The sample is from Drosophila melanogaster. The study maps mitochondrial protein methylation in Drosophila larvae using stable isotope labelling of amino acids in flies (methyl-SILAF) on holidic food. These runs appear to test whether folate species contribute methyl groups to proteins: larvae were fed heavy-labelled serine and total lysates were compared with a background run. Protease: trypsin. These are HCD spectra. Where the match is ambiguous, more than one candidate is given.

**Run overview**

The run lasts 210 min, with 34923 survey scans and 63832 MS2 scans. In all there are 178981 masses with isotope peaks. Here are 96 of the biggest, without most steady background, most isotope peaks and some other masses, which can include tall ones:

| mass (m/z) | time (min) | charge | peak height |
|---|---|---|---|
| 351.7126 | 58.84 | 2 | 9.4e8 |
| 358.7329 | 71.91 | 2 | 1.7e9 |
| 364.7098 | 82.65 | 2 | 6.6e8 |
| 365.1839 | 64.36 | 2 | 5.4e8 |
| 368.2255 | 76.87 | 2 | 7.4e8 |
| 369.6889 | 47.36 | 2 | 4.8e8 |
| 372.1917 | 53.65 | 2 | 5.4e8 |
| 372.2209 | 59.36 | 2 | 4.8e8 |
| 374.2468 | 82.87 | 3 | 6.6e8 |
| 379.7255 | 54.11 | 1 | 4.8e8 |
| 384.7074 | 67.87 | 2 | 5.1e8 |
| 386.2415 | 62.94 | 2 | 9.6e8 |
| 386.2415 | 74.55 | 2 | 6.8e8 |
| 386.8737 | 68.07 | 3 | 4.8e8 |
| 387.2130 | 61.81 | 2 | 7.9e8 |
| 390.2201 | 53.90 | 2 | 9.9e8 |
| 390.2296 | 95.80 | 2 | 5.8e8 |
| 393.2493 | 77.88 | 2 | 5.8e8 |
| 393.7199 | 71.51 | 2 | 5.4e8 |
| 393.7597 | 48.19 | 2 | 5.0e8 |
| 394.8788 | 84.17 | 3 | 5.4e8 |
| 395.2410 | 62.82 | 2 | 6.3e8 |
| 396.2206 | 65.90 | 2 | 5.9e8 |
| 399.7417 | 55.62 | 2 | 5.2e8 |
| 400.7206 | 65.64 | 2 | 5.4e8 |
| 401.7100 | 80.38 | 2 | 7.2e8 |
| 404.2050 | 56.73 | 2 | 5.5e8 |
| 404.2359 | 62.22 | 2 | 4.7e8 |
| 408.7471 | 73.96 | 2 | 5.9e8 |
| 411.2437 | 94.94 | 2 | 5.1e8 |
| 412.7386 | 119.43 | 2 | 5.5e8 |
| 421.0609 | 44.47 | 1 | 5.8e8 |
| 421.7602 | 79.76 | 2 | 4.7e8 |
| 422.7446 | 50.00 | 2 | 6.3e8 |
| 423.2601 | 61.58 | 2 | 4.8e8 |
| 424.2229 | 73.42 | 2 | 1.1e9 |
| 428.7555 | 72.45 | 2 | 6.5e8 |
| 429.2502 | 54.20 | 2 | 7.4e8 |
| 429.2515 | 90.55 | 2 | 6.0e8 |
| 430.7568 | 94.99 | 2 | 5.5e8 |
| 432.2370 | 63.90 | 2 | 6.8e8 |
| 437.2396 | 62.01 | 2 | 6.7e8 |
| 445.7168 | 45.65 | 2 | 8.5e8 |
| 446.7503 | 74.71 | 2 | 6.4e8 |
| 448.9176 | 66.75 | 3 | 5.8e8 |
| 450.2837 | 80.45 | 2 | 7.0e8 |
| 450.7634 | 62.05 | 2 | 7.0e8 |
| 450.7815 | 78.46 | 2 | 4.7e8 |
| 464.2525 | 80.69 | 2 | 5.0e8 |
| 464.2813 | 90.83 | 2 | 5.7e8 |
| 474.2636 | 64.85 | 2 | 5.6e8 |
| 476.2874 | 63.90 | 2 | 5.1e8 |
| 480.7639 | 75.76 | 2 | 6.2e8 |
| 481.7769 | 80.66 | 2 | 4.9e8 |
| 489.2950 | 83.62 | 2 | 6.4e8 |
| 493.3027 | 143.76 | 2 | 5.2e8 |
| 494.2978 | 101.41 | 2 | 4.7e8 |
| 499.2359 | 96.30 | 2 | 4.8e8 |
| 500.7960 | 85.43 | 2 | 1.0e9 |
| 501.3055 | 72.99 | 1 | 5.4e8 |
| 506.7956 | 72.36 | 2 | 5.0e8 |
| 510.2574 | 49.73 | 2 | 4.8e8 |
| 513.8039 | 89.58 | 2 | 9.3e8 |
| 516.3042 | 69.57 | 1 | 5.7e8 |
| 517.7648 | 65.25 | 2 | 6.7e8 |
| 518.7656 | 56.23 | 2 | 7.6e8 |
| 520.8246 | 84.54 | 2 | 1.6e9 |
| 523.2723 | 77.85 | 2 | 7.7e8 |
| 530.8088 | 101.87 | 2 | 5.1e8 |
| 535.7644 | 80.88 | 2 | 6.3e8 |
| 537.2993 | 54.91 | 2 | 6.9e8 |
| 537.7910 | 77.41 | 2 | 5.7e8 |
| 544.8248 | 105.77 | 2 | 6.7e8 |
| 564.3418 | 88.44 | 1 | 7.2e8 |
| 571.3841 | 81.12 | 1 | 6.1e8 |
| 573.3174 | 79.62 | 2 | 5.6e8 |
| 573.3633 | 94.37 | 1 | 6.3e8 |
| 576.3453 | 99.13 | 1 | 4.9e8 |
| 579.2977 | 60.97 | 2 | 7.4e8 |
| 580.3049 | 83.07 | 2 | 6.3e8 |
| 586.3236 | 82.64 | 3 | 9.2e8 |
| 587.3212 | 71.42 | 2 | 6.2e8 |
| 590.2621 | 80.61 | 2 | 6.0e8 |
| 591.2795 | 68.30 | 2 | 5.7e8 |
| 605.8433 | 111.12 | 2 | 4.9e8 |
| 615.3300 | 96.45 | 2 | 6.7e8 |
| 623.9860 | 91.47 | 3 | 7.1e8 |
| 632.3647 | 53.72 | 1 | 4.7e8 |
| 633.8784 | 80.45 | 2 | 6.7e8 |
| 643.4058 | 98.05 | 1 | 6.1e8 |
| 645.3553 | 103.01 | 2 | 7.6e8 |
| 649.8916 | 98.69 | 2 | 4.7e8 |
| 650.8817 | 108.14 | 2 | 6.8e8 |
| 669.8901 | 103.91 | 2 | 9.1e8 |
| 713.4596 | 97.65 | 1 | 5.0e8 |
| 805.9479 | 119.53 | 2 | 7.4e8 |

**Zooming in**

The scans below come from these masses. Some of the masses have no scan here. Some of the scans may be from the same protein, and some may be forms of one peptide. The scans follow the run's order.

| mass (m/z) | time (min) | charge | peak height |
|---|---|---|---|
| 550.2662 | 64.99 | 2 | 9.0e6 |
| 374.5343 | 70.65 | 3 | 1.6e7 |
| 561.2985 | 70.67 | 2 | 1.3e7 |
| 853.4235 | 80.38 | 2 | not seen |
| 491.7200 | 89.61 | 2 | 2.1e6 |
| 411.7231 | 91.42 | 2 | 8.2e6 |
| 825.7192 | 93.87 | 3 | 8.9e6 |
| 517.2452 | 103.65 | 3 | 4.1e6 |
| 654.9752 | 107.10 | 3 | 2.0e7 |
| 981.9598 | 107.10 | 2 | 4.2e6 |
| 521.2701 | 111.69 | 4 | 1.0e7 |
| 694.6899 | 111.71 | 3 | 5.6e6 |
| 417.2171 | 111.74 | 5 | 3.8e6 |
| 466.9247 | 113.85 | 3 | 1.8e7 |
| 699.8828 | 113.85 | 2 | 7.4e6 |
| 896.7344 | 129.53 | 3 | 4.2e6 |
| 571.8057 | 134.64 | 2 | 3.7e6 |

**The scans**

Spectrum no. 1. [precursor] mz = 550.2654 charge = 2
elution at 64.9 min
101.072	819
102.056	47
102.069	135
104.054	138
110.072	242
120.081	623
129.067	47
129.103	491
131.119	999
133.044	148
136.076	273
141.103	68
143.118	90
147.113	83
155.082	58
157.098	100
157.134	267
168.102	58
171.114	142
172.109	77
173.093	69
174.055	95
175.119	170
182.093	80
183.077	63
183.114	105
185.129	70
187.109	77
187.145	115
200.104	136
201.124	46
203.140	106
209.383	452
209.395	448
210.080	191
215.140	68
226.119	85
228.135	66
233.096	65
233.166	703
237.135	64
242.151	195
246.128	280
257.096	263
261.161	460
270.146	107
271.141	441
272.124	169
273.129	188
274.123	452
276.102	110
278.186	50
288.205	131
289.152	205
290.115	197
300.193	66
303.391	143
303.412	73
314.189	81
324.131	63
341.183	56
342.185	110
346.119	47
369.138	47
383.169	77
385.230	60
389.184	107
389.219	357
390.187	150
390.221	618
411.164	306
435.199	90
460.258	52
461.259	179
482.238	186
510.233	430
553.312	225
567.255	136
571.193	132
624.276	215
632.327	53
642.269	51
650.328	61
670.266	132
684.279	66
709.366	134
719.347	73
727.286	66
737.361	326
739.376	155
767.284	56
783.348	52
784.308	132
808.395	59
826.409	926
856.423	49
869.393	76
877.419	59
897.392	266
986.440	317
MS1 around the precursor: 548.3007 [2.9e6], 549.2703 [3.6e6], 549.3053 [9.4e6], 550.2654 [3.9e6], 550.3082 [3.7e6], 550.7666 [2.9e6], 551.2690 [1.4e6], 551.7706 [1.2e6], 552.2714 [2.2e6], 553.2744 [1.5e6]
Matches:
1. LC(cam)SGEHVGGLA [0.99]
Labelled peaks: 203.140 [y2]; 553.312 [y6]; 739.376 [y8]; 826.409 [y9]; 986.440 [y10]; 274.123 [b2]; 684.279 [b6]; 783.348 [b7]; 897.392 [b9]; 185.129 [y2-H2O]; 242.151 [y3-H2O]; 808.395 [y9-H2O]; 383.169 [b7-H2O(2+)]; 246.128 [a2]; 869.393 [a9]; 102.056 [Imm-E]; 110.072 [Imm-H]; 133.044 [Imm-C(cam)]

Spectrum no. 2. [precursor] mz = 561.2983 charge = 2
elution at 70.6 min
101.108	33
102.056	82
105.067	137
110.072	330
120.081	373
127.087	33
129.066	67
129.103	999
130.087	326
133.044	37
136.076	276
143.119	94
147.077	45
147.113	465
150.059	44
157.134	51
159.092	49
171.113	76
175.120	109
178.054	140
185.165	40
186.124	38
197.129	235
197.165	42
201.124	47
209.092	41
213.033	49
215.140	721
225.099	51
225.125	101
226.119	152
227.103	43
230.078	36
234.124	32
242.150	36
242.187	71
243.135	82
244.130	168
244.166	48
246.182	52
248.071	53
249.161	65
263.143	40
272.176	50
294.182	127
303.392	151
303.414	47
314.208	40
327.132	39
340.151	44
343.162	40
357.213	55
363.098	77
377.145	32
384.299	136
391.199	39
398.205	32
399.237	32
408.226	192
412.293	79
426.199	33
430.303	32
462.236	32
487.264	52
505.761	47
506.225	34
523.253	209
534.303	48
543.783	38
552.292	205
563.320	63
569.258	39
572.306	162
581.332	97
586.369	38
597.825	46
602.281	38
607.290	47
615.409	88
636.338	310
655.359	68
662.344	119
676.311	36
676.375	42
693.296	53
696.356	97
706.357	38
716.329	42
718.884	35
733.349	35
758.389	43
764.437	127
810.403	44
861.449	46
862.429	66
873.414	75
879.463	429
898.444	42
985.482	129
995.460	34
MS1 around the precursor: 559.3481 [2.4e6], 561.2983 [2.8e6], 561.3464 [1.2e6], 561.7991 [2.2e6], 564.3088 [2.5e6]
Matches:
1. EIDKLDNFK [0.99]
Labelled peaks: 147.113 [y1]; 294.182 [y2]; 408.226 [y3]; 523.253 [y4]; 636.338 [y5]; 764.437 [y6]; 879.463 [y7]; 243.135 [b2]; 129.103 [y1-H2O]; 130.087 [y1-NH3]; 391.199 [y3-NH3]; 506.225 [y4-NH3]; 861.449 [y7-H2O]; 862.429 [y7-NH3]; 225.125 [b2-H2O]; 340.151 [b3-H2O]; 581.332 [b5-H2O]; 696.356 [b6-H2O]; 810.403 [b7-H2O]; 102.056 [a1]; 215.140 [a2]; 552.292 [parent-H2O(2+)]; 230.078 [int DN]; 242.187 [int KL]; 244.130 [int DK]; 343.162 [int LDN]; 357.213 [int IDK]; 377.145 [int DNF]; 101.108 [Imm-K]; 120.081 [Imm-F]
Probably co-isolated: SC(cam)DWPDNVK, charge 2, m/z 560.74; its peaks: 246.182 [y2]; 248.071 [b2]; 363.098 [b3]; 572.306 [y5]; 758.389 [y6]; 873.414 [y7]

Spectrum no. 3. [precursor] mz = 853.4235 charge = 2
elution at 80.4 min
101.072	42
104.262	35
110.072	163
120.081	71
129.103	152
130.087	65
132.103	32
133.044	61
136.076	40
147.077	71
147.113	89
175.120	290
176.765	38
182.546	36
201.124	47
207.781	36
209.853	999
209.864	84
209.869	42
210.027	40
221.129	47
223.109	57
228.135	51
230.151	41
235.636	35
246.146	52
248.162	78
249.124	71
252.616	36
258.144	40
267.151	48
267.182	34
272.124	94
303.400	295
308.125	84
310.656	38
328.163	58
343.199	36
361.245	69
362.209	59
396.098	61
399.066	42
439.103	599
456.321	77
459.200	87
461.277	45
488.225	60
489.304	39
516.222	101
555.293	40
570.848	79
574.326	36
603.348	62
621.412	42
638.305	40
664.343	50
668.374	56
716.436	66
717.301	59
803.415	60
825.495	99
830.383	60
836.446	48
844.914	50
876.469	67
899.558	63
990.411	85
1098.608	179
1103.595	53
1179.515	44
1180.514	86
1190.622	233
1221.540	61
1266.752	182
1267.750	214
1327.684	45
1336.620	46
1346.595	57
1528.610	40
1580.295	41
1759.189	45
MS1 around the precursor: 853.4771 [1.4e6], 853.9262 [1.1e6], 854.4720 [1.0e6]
Matches:
1. SYGAHSNLC(cam)INQLTK [0.99]
Labelled peaks: 147.113 [y1]; 248.162 [y2]; 361.245 [y3]; 489.304 [y4]; 603.348 [y5]; 716.436 [y6]; 876.469 [y7]; 1103.595 [y9]; 1190.622 [y10]; 1327.684 [y11]; 664.343 [y11(2+)]; 308.125 [b3]; 516.222 [b5]; 717.301 [b7]; 830.383 [b8]; 990.411 [b9]; 129.103 [y1-H2O]; 130.087 [y1-NH3]; 230.151 [y2-H2O]; 223.109 [a2]; 488.225 [a5]; 844.914 [parent-NH3(2+)]; 343.199 [int QLT]; 101.072 [Imm-Q]; 110.072 [Imm-H]; 133.044 [Imm-C(cam)]; 136.076 [Imm-Y]

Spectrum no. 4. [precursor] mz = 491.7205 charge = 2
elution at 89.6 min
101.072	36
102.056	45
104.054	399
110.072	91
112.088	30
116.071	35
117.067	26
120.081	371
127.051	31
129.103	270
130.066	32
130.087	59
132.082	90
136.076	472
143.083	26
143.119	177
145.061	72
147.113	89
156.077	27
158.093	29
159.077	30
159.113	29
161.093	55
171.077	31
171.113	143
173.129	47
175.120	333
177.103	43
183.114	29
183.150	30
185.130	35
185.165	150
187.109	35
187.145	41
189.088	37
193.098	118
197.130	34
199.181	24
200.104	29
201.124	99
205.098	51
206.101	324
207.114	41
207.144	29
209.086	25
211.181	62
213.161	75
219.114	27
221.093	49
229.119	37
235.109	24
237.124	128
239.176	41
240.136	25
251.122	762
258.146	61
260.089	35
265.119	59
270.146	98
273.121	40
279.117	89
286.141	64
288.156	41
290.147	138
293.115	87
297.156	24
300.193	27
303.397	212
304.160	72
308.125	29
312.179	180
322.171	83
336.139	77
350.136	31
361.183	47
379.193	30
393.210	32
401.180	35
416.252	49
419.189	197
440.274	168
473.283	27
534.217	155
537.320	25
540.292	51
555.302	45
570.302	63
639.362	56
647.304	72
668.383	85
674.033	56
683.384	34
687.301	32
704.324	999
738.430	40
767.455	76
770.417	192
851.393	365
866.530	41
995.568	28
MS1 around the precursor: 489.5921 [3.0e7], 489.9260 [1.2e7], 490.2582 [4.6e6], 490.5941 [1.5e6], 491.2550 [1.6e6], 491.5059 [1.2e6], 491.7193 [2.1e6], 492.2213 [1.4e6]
Matches:
1. MFGLDEDR [0.99]
Labelled peaks: 175.120 [y1]; 290.147 [y2]; 419.189 [y3]; 534.217 [y4]; 647.304 [y5]; 704.324 [y6]; 851.393 [y7]; 279.117 [b2]; 336.139 [b3]; 158.093 [y1-NH3]; 273.121 [y2-NH3]; 401.180 [y3-H2O]; 687.301 [y6-NH3]; 251.122 [a2]; 143.119 [int GL-CO]; 171.113 [int GL]; 177.103 [int FG-CO]; 201.124 [int LD-CO]; 205.098 [int FG]; 229.119 [int LD]; 286.141 [int GLD]; 102.056 [Imm-E]; 104.054 [Imm-M]; 112.088 [Imm-R-NH3]; 120.081 [Imm-F]

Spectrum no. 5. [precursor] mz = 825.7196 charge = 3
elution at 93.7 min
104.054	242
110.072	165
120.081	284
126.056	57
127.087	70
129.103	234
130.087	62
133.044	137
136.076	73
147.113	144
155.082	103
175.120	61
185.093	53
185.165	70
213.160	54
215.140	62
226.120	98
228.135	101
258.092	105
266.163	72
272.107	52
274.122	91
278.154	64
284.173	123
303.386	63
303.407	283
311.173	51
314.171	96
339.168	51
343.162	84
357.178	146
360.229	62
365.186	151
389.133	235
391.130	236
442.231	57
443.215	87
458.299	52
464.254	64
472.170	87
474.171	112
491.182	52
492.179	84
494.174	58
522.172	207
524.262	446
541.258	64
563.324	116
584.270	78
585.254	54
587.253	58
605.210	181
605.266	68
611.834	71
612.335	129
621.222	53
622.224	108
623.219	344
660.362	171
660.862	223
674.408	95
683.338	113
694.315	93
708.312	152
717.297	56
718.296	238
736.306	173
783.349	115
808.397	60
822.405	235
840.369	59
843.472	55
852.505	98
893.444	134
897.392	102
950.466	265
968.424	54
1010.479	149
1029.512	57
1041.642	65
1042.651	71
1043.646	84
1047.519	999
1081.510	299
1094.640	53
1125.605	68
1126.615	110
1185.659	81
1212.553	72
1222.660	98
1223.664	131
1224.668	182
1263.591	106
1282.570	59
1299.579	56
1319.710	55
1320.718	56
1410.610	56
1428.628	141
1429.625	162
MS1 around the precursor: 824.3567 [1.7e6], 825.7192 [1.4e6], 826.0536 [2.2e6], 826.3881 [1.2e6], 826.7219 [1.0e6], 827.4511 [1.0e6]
Against scan 1, this peptide measures about 1375.62 Da heavier. Recurring here: that scan's b2, b7 and b9.
Matches:
1. LC(cam)SGEHVGGLAMSEPGAGSDVVSMK [0.99]
Labelled peaks: 147.113 [y1]; 278.154 [y2]; 365.186 [y3]; 464.254 [y4]; 563.324 [y5]; 822.405 [y8]; 893.444 [y9]; 950.466 [y10]; 1047.519 [y11]; 524.262 [y11(2+)]; 1263.591 [y13]; 274.122 [b2]; 783.349 [b7]; 840.369 [b8]; 897.392 [b9]; 1010.479 [b10]; 1081.510 [b11]; 541.258 [b11(2+)]; 1212.553 [b12]; 1299.579 [b13]; 1428.628 [b14]; 129.103 [y1-H2O]; 130.087 [y1-NH3]; 1029.512 [y11-H2O]; 1410.610 [b14-H2O]; 226.120 [int PGA]; 228.135 [int GGL]; 314.171 [int DVV]; 104.054 [Imm-M]; 110.072 [Imm-H]; 133.044 [Imm-C(cam)]; 1429.625 [b14 M+1]

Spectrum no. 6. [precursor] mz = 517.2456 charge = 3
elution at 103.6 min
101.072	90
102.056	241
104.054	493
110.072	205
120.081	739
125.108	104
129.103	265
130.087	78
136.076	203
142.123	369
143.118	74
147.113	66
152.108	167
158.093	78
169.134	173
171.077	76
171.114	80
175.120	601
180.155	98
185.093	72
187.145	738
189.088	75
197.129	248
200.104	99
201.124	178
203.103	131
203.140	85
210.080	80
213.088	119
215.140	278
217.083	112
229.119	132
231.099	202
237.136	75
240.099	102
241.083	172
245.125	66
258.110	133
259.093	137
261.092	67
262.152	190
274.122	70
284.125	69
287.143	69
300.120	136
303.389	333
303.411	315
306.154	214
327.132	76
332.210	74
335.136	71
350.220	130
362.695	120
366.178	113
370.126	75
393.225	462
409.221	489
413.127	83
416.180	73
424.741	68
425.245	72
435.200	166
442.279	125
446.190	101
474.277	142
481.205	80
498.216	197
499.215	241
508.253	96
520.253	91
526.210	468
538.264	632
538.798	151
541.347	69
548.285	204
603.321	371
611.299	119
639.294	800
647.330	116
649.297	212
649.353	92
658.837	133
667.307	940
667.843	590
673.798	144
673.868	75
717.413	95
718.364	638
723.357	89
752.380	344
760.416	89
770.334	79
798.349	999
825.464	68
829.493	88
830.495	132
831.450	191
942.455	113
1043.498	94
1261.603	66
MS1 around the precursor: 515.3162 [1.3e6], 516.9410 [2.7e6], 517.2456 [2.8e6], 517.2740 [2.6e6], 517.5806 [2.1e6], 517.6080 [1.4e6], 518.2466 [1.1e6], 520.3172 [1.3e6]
Matches:
1. LDHC(cam)IIMEEFSR [0.99]
Labelled peaks: 175.120 [y1]; 262.152 [y2]; 409.221 [y3]; 538.264 [y4]; 667.307 [y5]; 798.349 [y6]; 229.119 [b2]; 366.178 [b3]; 526.210 [b4]; 639.294 [b5]; 752.380 [b6]; 158.093 [y1-NH3]; 245.125 [y2-NH3]; 520.253 [y4-H2O]; 649.297 [y5-H2O]; 201.124 [a2]; 498.216 [a4]; 611.299 [a5]; 413.127 [int DHC(cam)]; 102.056 [Imm-E]; 104.054 [Imm-M]; 110.072 [Imm-H]; 120.081 [Imm-F]

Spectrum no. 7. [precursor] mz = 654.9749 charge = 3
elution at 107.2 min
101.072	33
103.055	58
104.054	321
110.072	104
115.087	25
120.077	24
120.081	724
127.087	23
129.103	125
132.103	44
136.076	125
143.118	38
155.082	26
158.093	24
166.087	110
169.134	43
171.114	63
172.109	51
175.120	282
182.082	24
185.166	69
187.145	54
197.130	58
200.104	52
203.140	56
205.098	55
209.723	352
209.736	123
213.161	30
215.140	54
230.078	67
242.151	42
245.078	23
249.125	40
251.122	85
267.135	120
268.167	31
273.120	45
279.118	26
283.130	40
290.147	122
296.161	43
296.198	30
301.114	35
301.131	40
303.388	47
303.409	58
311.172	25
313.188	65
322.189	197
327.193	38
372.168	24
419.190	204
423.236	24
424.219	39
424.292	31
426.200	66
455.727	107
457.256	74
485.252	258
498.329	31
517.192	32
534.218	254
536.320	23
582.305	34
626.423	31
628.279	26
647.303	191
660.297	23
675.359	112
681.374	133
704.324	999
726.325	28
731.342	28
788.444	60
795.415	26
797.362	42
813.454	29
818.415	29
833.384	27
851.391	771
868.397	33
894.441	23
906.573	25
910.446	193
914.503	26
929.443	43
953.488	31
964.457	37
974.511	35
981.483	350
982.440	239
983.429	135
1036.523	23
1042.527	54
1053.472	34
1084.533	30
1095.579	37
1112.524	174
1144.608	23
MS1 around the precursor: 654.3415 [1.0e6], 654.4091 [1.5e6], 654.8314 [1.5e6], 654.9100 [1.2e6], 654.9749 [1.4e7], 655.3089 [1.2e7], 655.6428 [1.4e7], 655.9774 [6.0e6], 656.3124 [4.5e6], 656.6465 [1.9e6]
Against scan 4, this peptide measures about 980.48 Da heavier. Recurring here: that scan's y1, y2, y3, y4, y5, y6 and y7.
Matches:
1. LAHYPVNDAMFGLDEDR [0.99]
Labelled peaks: 175.120 [y1]; 290.147 [y2]; 419.190 [y3]; 534.218 [y4]; 647.303 [y5]; 704.324 [y6]; 851.391 [y7]; 426.200 [y7(2+)]; 982.440 [y8]; 1053.472 [y9]; 322.189 [b3]; 485.252 [b4]; 582.305 [b5]; 681.374 [b6]; 795.415 [b7]; 910.446 [b8]; 455.727 [b8(2+)]; 981.483 [b9]; 1112.524 [b10]; 158.093 [y1-NH3]; 273.120 [y2-NH3]; 517.192 [y4-NH3]; 833.384 [y7-H2O]; 964.457 [b9-NH3]; 457.256 [a4]; 953.488 [a9]; 1084.533 [a10]; 143.118 [int GL-CO]; 169.134 [int PV-CO]; 171.114 [int GL]; 197.130 [int PV]; 205.098 [int FG]; 230.078 [int ND]; 245.078 [int DE]; 251.122 [int MF-CO]; 279.118 [int MF]; 301.114 [int NDA]; 301.131 [int HY]; 311.172 [int PVN]; 372.168 [int AHY]; 628.279 [int PVNDAM]; 104.054 [Imm-M]; 110.072 [Imm-H]; 120.081 [Imm-F]; 136.076 [Imm-Y]

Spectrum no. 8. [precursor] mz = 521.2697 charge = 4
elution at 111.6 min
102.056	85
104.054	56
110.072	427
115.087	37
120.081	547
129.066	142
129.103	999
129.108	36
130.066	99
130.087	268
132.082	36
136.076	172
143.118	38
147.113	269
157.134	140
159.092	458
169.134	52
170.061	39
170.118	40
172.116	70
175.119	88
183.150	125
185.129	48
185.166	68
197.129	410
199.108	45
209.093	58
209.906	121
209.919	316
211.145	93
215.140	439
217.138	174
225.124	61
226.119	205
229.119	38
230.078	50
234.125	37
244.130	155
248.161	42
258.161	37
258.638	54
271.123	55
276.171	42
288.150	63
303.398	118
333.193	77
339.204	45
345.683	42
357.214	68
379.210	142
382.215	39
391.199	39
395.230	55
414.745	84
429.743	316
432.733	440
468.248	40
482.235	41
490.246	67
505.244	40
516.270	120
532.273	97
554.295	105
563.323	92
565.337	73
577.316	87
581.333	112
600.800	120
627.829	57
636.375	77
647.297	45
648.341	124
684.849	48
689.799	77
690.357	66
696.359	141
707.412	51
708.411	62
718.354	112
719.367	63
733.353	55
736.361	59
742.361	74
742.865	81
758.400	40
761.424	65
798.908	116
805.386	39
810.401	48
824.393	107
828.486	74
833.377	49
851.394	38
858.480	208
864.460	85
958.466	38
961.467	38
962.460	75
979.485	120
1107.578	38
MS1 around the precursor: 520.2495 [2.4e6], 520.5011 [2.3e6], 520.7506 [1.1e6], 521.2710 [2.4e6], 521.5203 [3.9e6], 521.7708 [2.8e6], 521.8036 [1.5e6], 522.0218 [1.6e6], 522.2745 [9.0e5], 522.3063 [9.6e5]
Matches:
1. EIDKLDNFKDMRPFWK [0.99]
Labelled peaks: 147.113 [y1]; 333.193 [y2]; 577.316 [y4]; 864.460 [y6]; 432.733 [y6(2+)]; 979.485 [y7]; 490.246 [y7(2+)]; 1107.578 [y8]; 554.295 [y8(2+)]; 627.829 [y9(2+)]; 684.849 [y10(2+)]; 742.361 [y11(2+)]; 798.908 [y12(2+)]; 129.103 [y1-H2O]; 130.087 [y1-NH3]; 961.467 [y7-H2O]; 962.460 [y7-NH3]; 733.353 [y11-H2O(2+)]; 225.124 [b2-H2O]; 468.248 [b4-H2O]; 581.333 [b5-H2O]; 696.359 [b6-H2O]; 810.401 [b7-H2O]; 600.800 [b10-H2O(2+)]; 102.056 [a1]; 215.140 [a2]; 357.214 [int IDK]; 391.199 [int FKD]; 505.244 [int DNFK]; 532.273 [int MRPF]; 104.054 [Imm-M]; 120.081 [Imm-F]; 159.092 [Imm-W]; 742.865 [y11(2+) M+1]

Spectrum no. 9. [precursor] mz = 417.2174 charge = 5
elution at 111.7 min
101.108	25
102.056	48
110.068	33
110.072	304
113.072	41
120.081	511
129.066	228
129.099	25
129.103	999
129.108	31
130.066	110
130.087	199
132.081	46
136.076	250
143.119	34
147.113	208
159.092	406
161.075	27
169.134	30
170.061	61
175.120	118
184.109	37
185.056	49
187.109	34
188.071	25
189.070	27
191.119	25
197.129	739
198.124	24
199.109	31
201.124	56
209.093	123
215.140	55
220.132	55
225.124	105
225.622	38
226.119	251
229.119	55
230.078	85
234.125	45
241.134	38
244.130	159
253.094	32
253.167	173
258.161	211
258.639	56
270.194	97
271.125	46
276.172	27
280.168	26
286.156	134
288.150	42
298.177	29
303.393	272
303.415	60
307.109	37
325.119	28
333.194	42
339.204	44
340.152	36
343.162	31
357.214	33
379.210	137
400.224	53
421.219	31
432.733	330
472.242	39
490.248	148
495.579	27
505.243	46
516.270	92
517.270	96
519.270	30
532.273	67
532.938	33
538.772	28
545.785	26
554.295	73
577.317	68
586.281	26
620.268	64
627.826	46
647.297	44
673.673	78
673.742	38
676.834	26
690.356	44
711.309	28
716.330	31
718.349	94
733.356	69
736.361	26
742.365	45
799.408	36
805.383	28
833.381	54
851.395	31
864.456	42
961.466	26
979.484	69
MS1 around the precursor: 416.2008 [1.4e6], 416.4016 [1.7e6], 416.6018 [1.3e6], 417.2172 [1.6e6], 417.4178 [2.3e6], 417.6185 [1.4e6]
Same neutral mass as scan 8, in a different charge state and at about the same time. Shared peaks include that scan's y4, y6, y6(2+), y7, y7(2+), y8(2+), y9(2+) and y11(2+).
Matches:
1. EIDKLDNFKDMRPFWK [0.99]
Labelled peaks: 147.113 [y1]; 333.194 [y2]; 577.317 [y4]; 864.456 [y6]; 432.733 [y6(2+)]; 979.484 [y7]; 490.248 [y7(2+)]; 554.295 [y8(2+)]; 627.826 [y9(2+)]; 742.365 [y11(2+)]; 532.938 [y12(3+)]; 129.103 [y1-H2O]; 130.087 [y1-NH3]; 961.466 [y7-H2O]; 545.785 [y8-NH3(2+)]; 733.356 [y11-H2O(2+)]; 225.124 [b2-H2O]; 340.152 [b3-H2O]; 102.056 [a1]; 215.140 [a2]; 343.162 [int LDN]; 357.214 [int IDK]; 472.242 [int DKLD]; 505.243 [int DNFK]; 532.273 [int MRPF]; 101.108 [Imm-K]; 120.081 [Imm-F]; 159.092 [Imm-W]

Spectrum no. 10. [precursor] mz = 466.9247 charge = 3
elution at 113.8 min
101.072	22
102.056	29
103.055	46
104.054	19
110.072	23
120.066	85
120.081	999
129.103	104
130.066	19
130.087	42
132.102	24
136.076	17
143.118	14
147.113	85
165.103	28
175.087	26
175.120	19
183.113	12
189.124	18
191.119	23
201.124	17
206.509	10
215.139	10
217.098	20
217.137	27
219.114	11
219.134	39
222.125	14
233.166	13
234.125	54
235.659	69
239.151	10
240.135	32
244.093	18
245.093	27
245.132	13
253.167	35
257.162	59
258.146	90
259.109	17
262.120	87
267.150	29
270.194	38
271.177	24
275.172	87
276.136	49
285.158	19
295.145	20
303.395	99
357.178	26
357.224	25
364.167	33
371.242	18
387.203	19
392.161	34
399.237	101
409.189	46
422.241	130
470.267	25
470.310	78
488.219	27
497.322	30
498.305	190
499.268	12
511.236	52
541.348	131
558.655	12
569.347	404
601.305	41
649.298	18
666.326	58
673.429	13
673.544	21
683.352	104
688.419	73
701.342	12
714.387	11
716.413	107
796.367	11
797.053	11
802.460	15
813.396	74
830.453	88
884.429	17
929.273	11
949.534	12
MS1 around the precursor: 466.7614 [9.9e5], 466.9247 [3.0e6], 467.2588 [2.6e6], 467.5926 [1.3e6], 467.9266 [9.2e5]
Matches:
1. LREVAFNFFQK [0.99]
Labelled peaks: 147.113 [y1]; 275.172 [y2]; 422.241 [y3]; 285.158 [y4(2+)]; 683.352 [y5]; 270.194 [b2]; 399.237 [b3]; 498.305 [b4]; 569.347 [b5]; 716.413 [b6]; 830.453 [b7]; 129.103 [y1-H2O]; 130.087 [y1-NH3]; 257.162 [y2-H2O]; 258.146 [y2-NH3]; 666.326 [y5-NH3]; 813.396 [y6-NH3]; 884.429 [y7-NH3]; 253.167 [b2-NH3]; 191.119 [b3-H2O(2+)]; 371.242 [a3]; 470.310 [a4]; 541.348 [a5]; 688.419 [a6]; 802.460 [a7]; 219.114 [int AF]; 234.125 [int FN-CO]; 262.120 [int FN]; 267.150 [int FF-CO]; 276.136 [int FQ]; 295.145 [int FF]; 409.189 [int FNF]; 101.072 [Imm-Q]; 102.056 [Imm-E]; 120.081 [Imm-F]

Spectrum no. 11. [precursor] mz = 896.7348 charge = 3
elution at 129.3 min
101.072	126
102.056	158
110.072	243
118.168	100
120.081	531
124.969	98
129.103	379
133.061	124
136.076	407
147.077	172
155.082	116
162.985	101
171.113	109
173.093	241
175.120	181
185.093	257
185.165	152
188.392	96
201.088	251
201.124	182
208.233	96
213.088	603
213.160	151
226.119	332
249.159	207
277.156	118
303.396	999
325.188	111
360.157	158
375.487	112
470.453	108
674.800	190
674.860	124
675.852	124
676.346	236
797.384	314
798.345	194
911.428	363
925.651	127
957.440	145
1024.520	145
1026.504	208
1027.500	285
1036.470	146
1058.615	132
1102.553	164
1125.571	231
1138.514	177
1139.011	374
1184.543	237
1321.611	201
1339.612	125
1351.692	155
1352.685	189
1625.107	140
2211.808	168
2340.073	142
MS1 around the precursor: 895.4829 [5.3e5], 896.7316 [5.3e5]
Matches:
1. AEPDFGGTGGSYLDHC(cam)IIMEEFSR [0.90]
Labelled peaks: 175.120 [y1]; 798.345 [y6]; 911.428 [y7]; 1024.520 [y8]; 1184.543 [y9]; 1321.611 [y10]; 957.440 [y16(2+)]; 1036.470 [y18(2+)]; 1138.514 [y20(2+)]; 201.088 [b2]; 173.093 [a2]; 360.157 [int PDF]; 102.056 [Imm-E]; 110.072 [Imm-H]; 120.081 [Imm-F]; 136.076 [Imm-Y]; 1139.011 [y20(2+) M+1]

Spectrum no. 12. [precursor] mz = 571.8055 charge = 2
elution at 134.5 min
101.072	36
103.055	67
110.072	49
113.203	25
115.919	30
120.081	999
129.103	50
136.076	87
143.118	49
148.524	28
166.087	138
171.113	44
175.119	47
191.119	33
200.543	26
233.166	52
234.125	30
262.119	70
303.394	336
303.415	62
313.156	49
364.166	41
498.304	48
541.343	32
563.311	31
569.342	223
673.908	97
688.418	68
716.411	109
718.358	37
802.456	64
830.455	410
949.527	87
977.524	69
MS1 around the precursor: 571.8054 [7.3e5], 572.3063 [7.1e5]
Against scan 10, the neutral mass is about 256.16 Da lighter. The peaks in common include scan 10's b4, b5, b6 and b7. Shifted by that mass: that scan's y3 to 166.087 (y1 here).
Matches:
1. LREVAFNFF [0.99]
Labelled peaks: 166.087 [y1]; 313.156 [y2]; 498.304 [b4]; 569.342 [b5]; 716.411 [b6]; 830.455 [b7]; 977.524 [b8]; 688.418 [a6]; 802.456 [a7]; 949.527 [a8]; 143.118 [int VA-CO]; 171.113 [int VA]; 234.125 [int FN-CO]; 262.119 [int FN]; 120.081 [Imm-F]

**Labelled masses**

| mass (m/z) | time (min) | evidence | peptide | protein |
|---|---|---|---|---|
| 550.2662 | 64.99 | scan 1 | LC(cam)SGEHVGGLA | Ivd |
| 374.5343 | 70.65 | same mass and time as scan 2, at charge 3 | EIDKLDNFK | Ivd |
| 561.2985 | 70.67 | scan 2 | EIDKLDNFK | Ivd |
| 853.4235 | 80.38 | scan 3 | SYGAHSNLC(cam)INQLTK | Ivd |
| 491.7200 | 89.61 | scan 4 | MFGLDEDR | Ivd |
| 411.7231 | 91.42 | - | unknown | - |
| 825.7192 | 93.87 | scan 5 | LC(cam)SGEHVGGLAMSEPGAGSDVVSMK | Ivd |
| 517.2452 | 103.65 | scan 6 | LDHC(cam)IIMEEFSR | Ivd |
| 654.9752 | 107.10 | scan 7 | LAHYPVNDAMFGLDEDR | Ivd |
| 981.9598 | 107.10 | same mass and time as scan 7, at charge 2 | LAHYPVNDAMFGLDEDR | Ivd |
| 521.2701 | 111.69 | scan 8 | EIDKLDNFKDMRPFWK | Ivd |
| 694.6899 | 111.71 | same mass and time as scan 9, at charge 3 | EIDKLDNFKDMRPFWK | Ivd |
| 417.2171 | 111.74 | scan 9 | EIDKLDNFKDMRPFWK | Ivd |
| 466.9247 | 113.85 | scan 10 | LREVAFNFFQK | Ivd |
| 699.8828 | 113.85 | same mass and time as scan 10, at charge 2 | LREVAFNFFQK | Ivd |
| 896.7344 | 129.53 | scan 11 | AEPDFGGTGGSYLDHC(cam)IIMEEFSR | Ivd |
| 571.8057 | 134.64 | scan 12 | LREVAFNFF | Ivd |

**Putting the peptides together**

- Scans 1, 2, 3, 4, 5, 6, 7, 8, 9, 10, 11 and 12: 11 peptides of Isovaleryl-CoA dehydrogenase, mitochondrial (Ivd, Q9VSL9). These scans cover residues 27-43, 46-56, 64-79, 91-114, 122-136 and 150-174 of its 420 residues.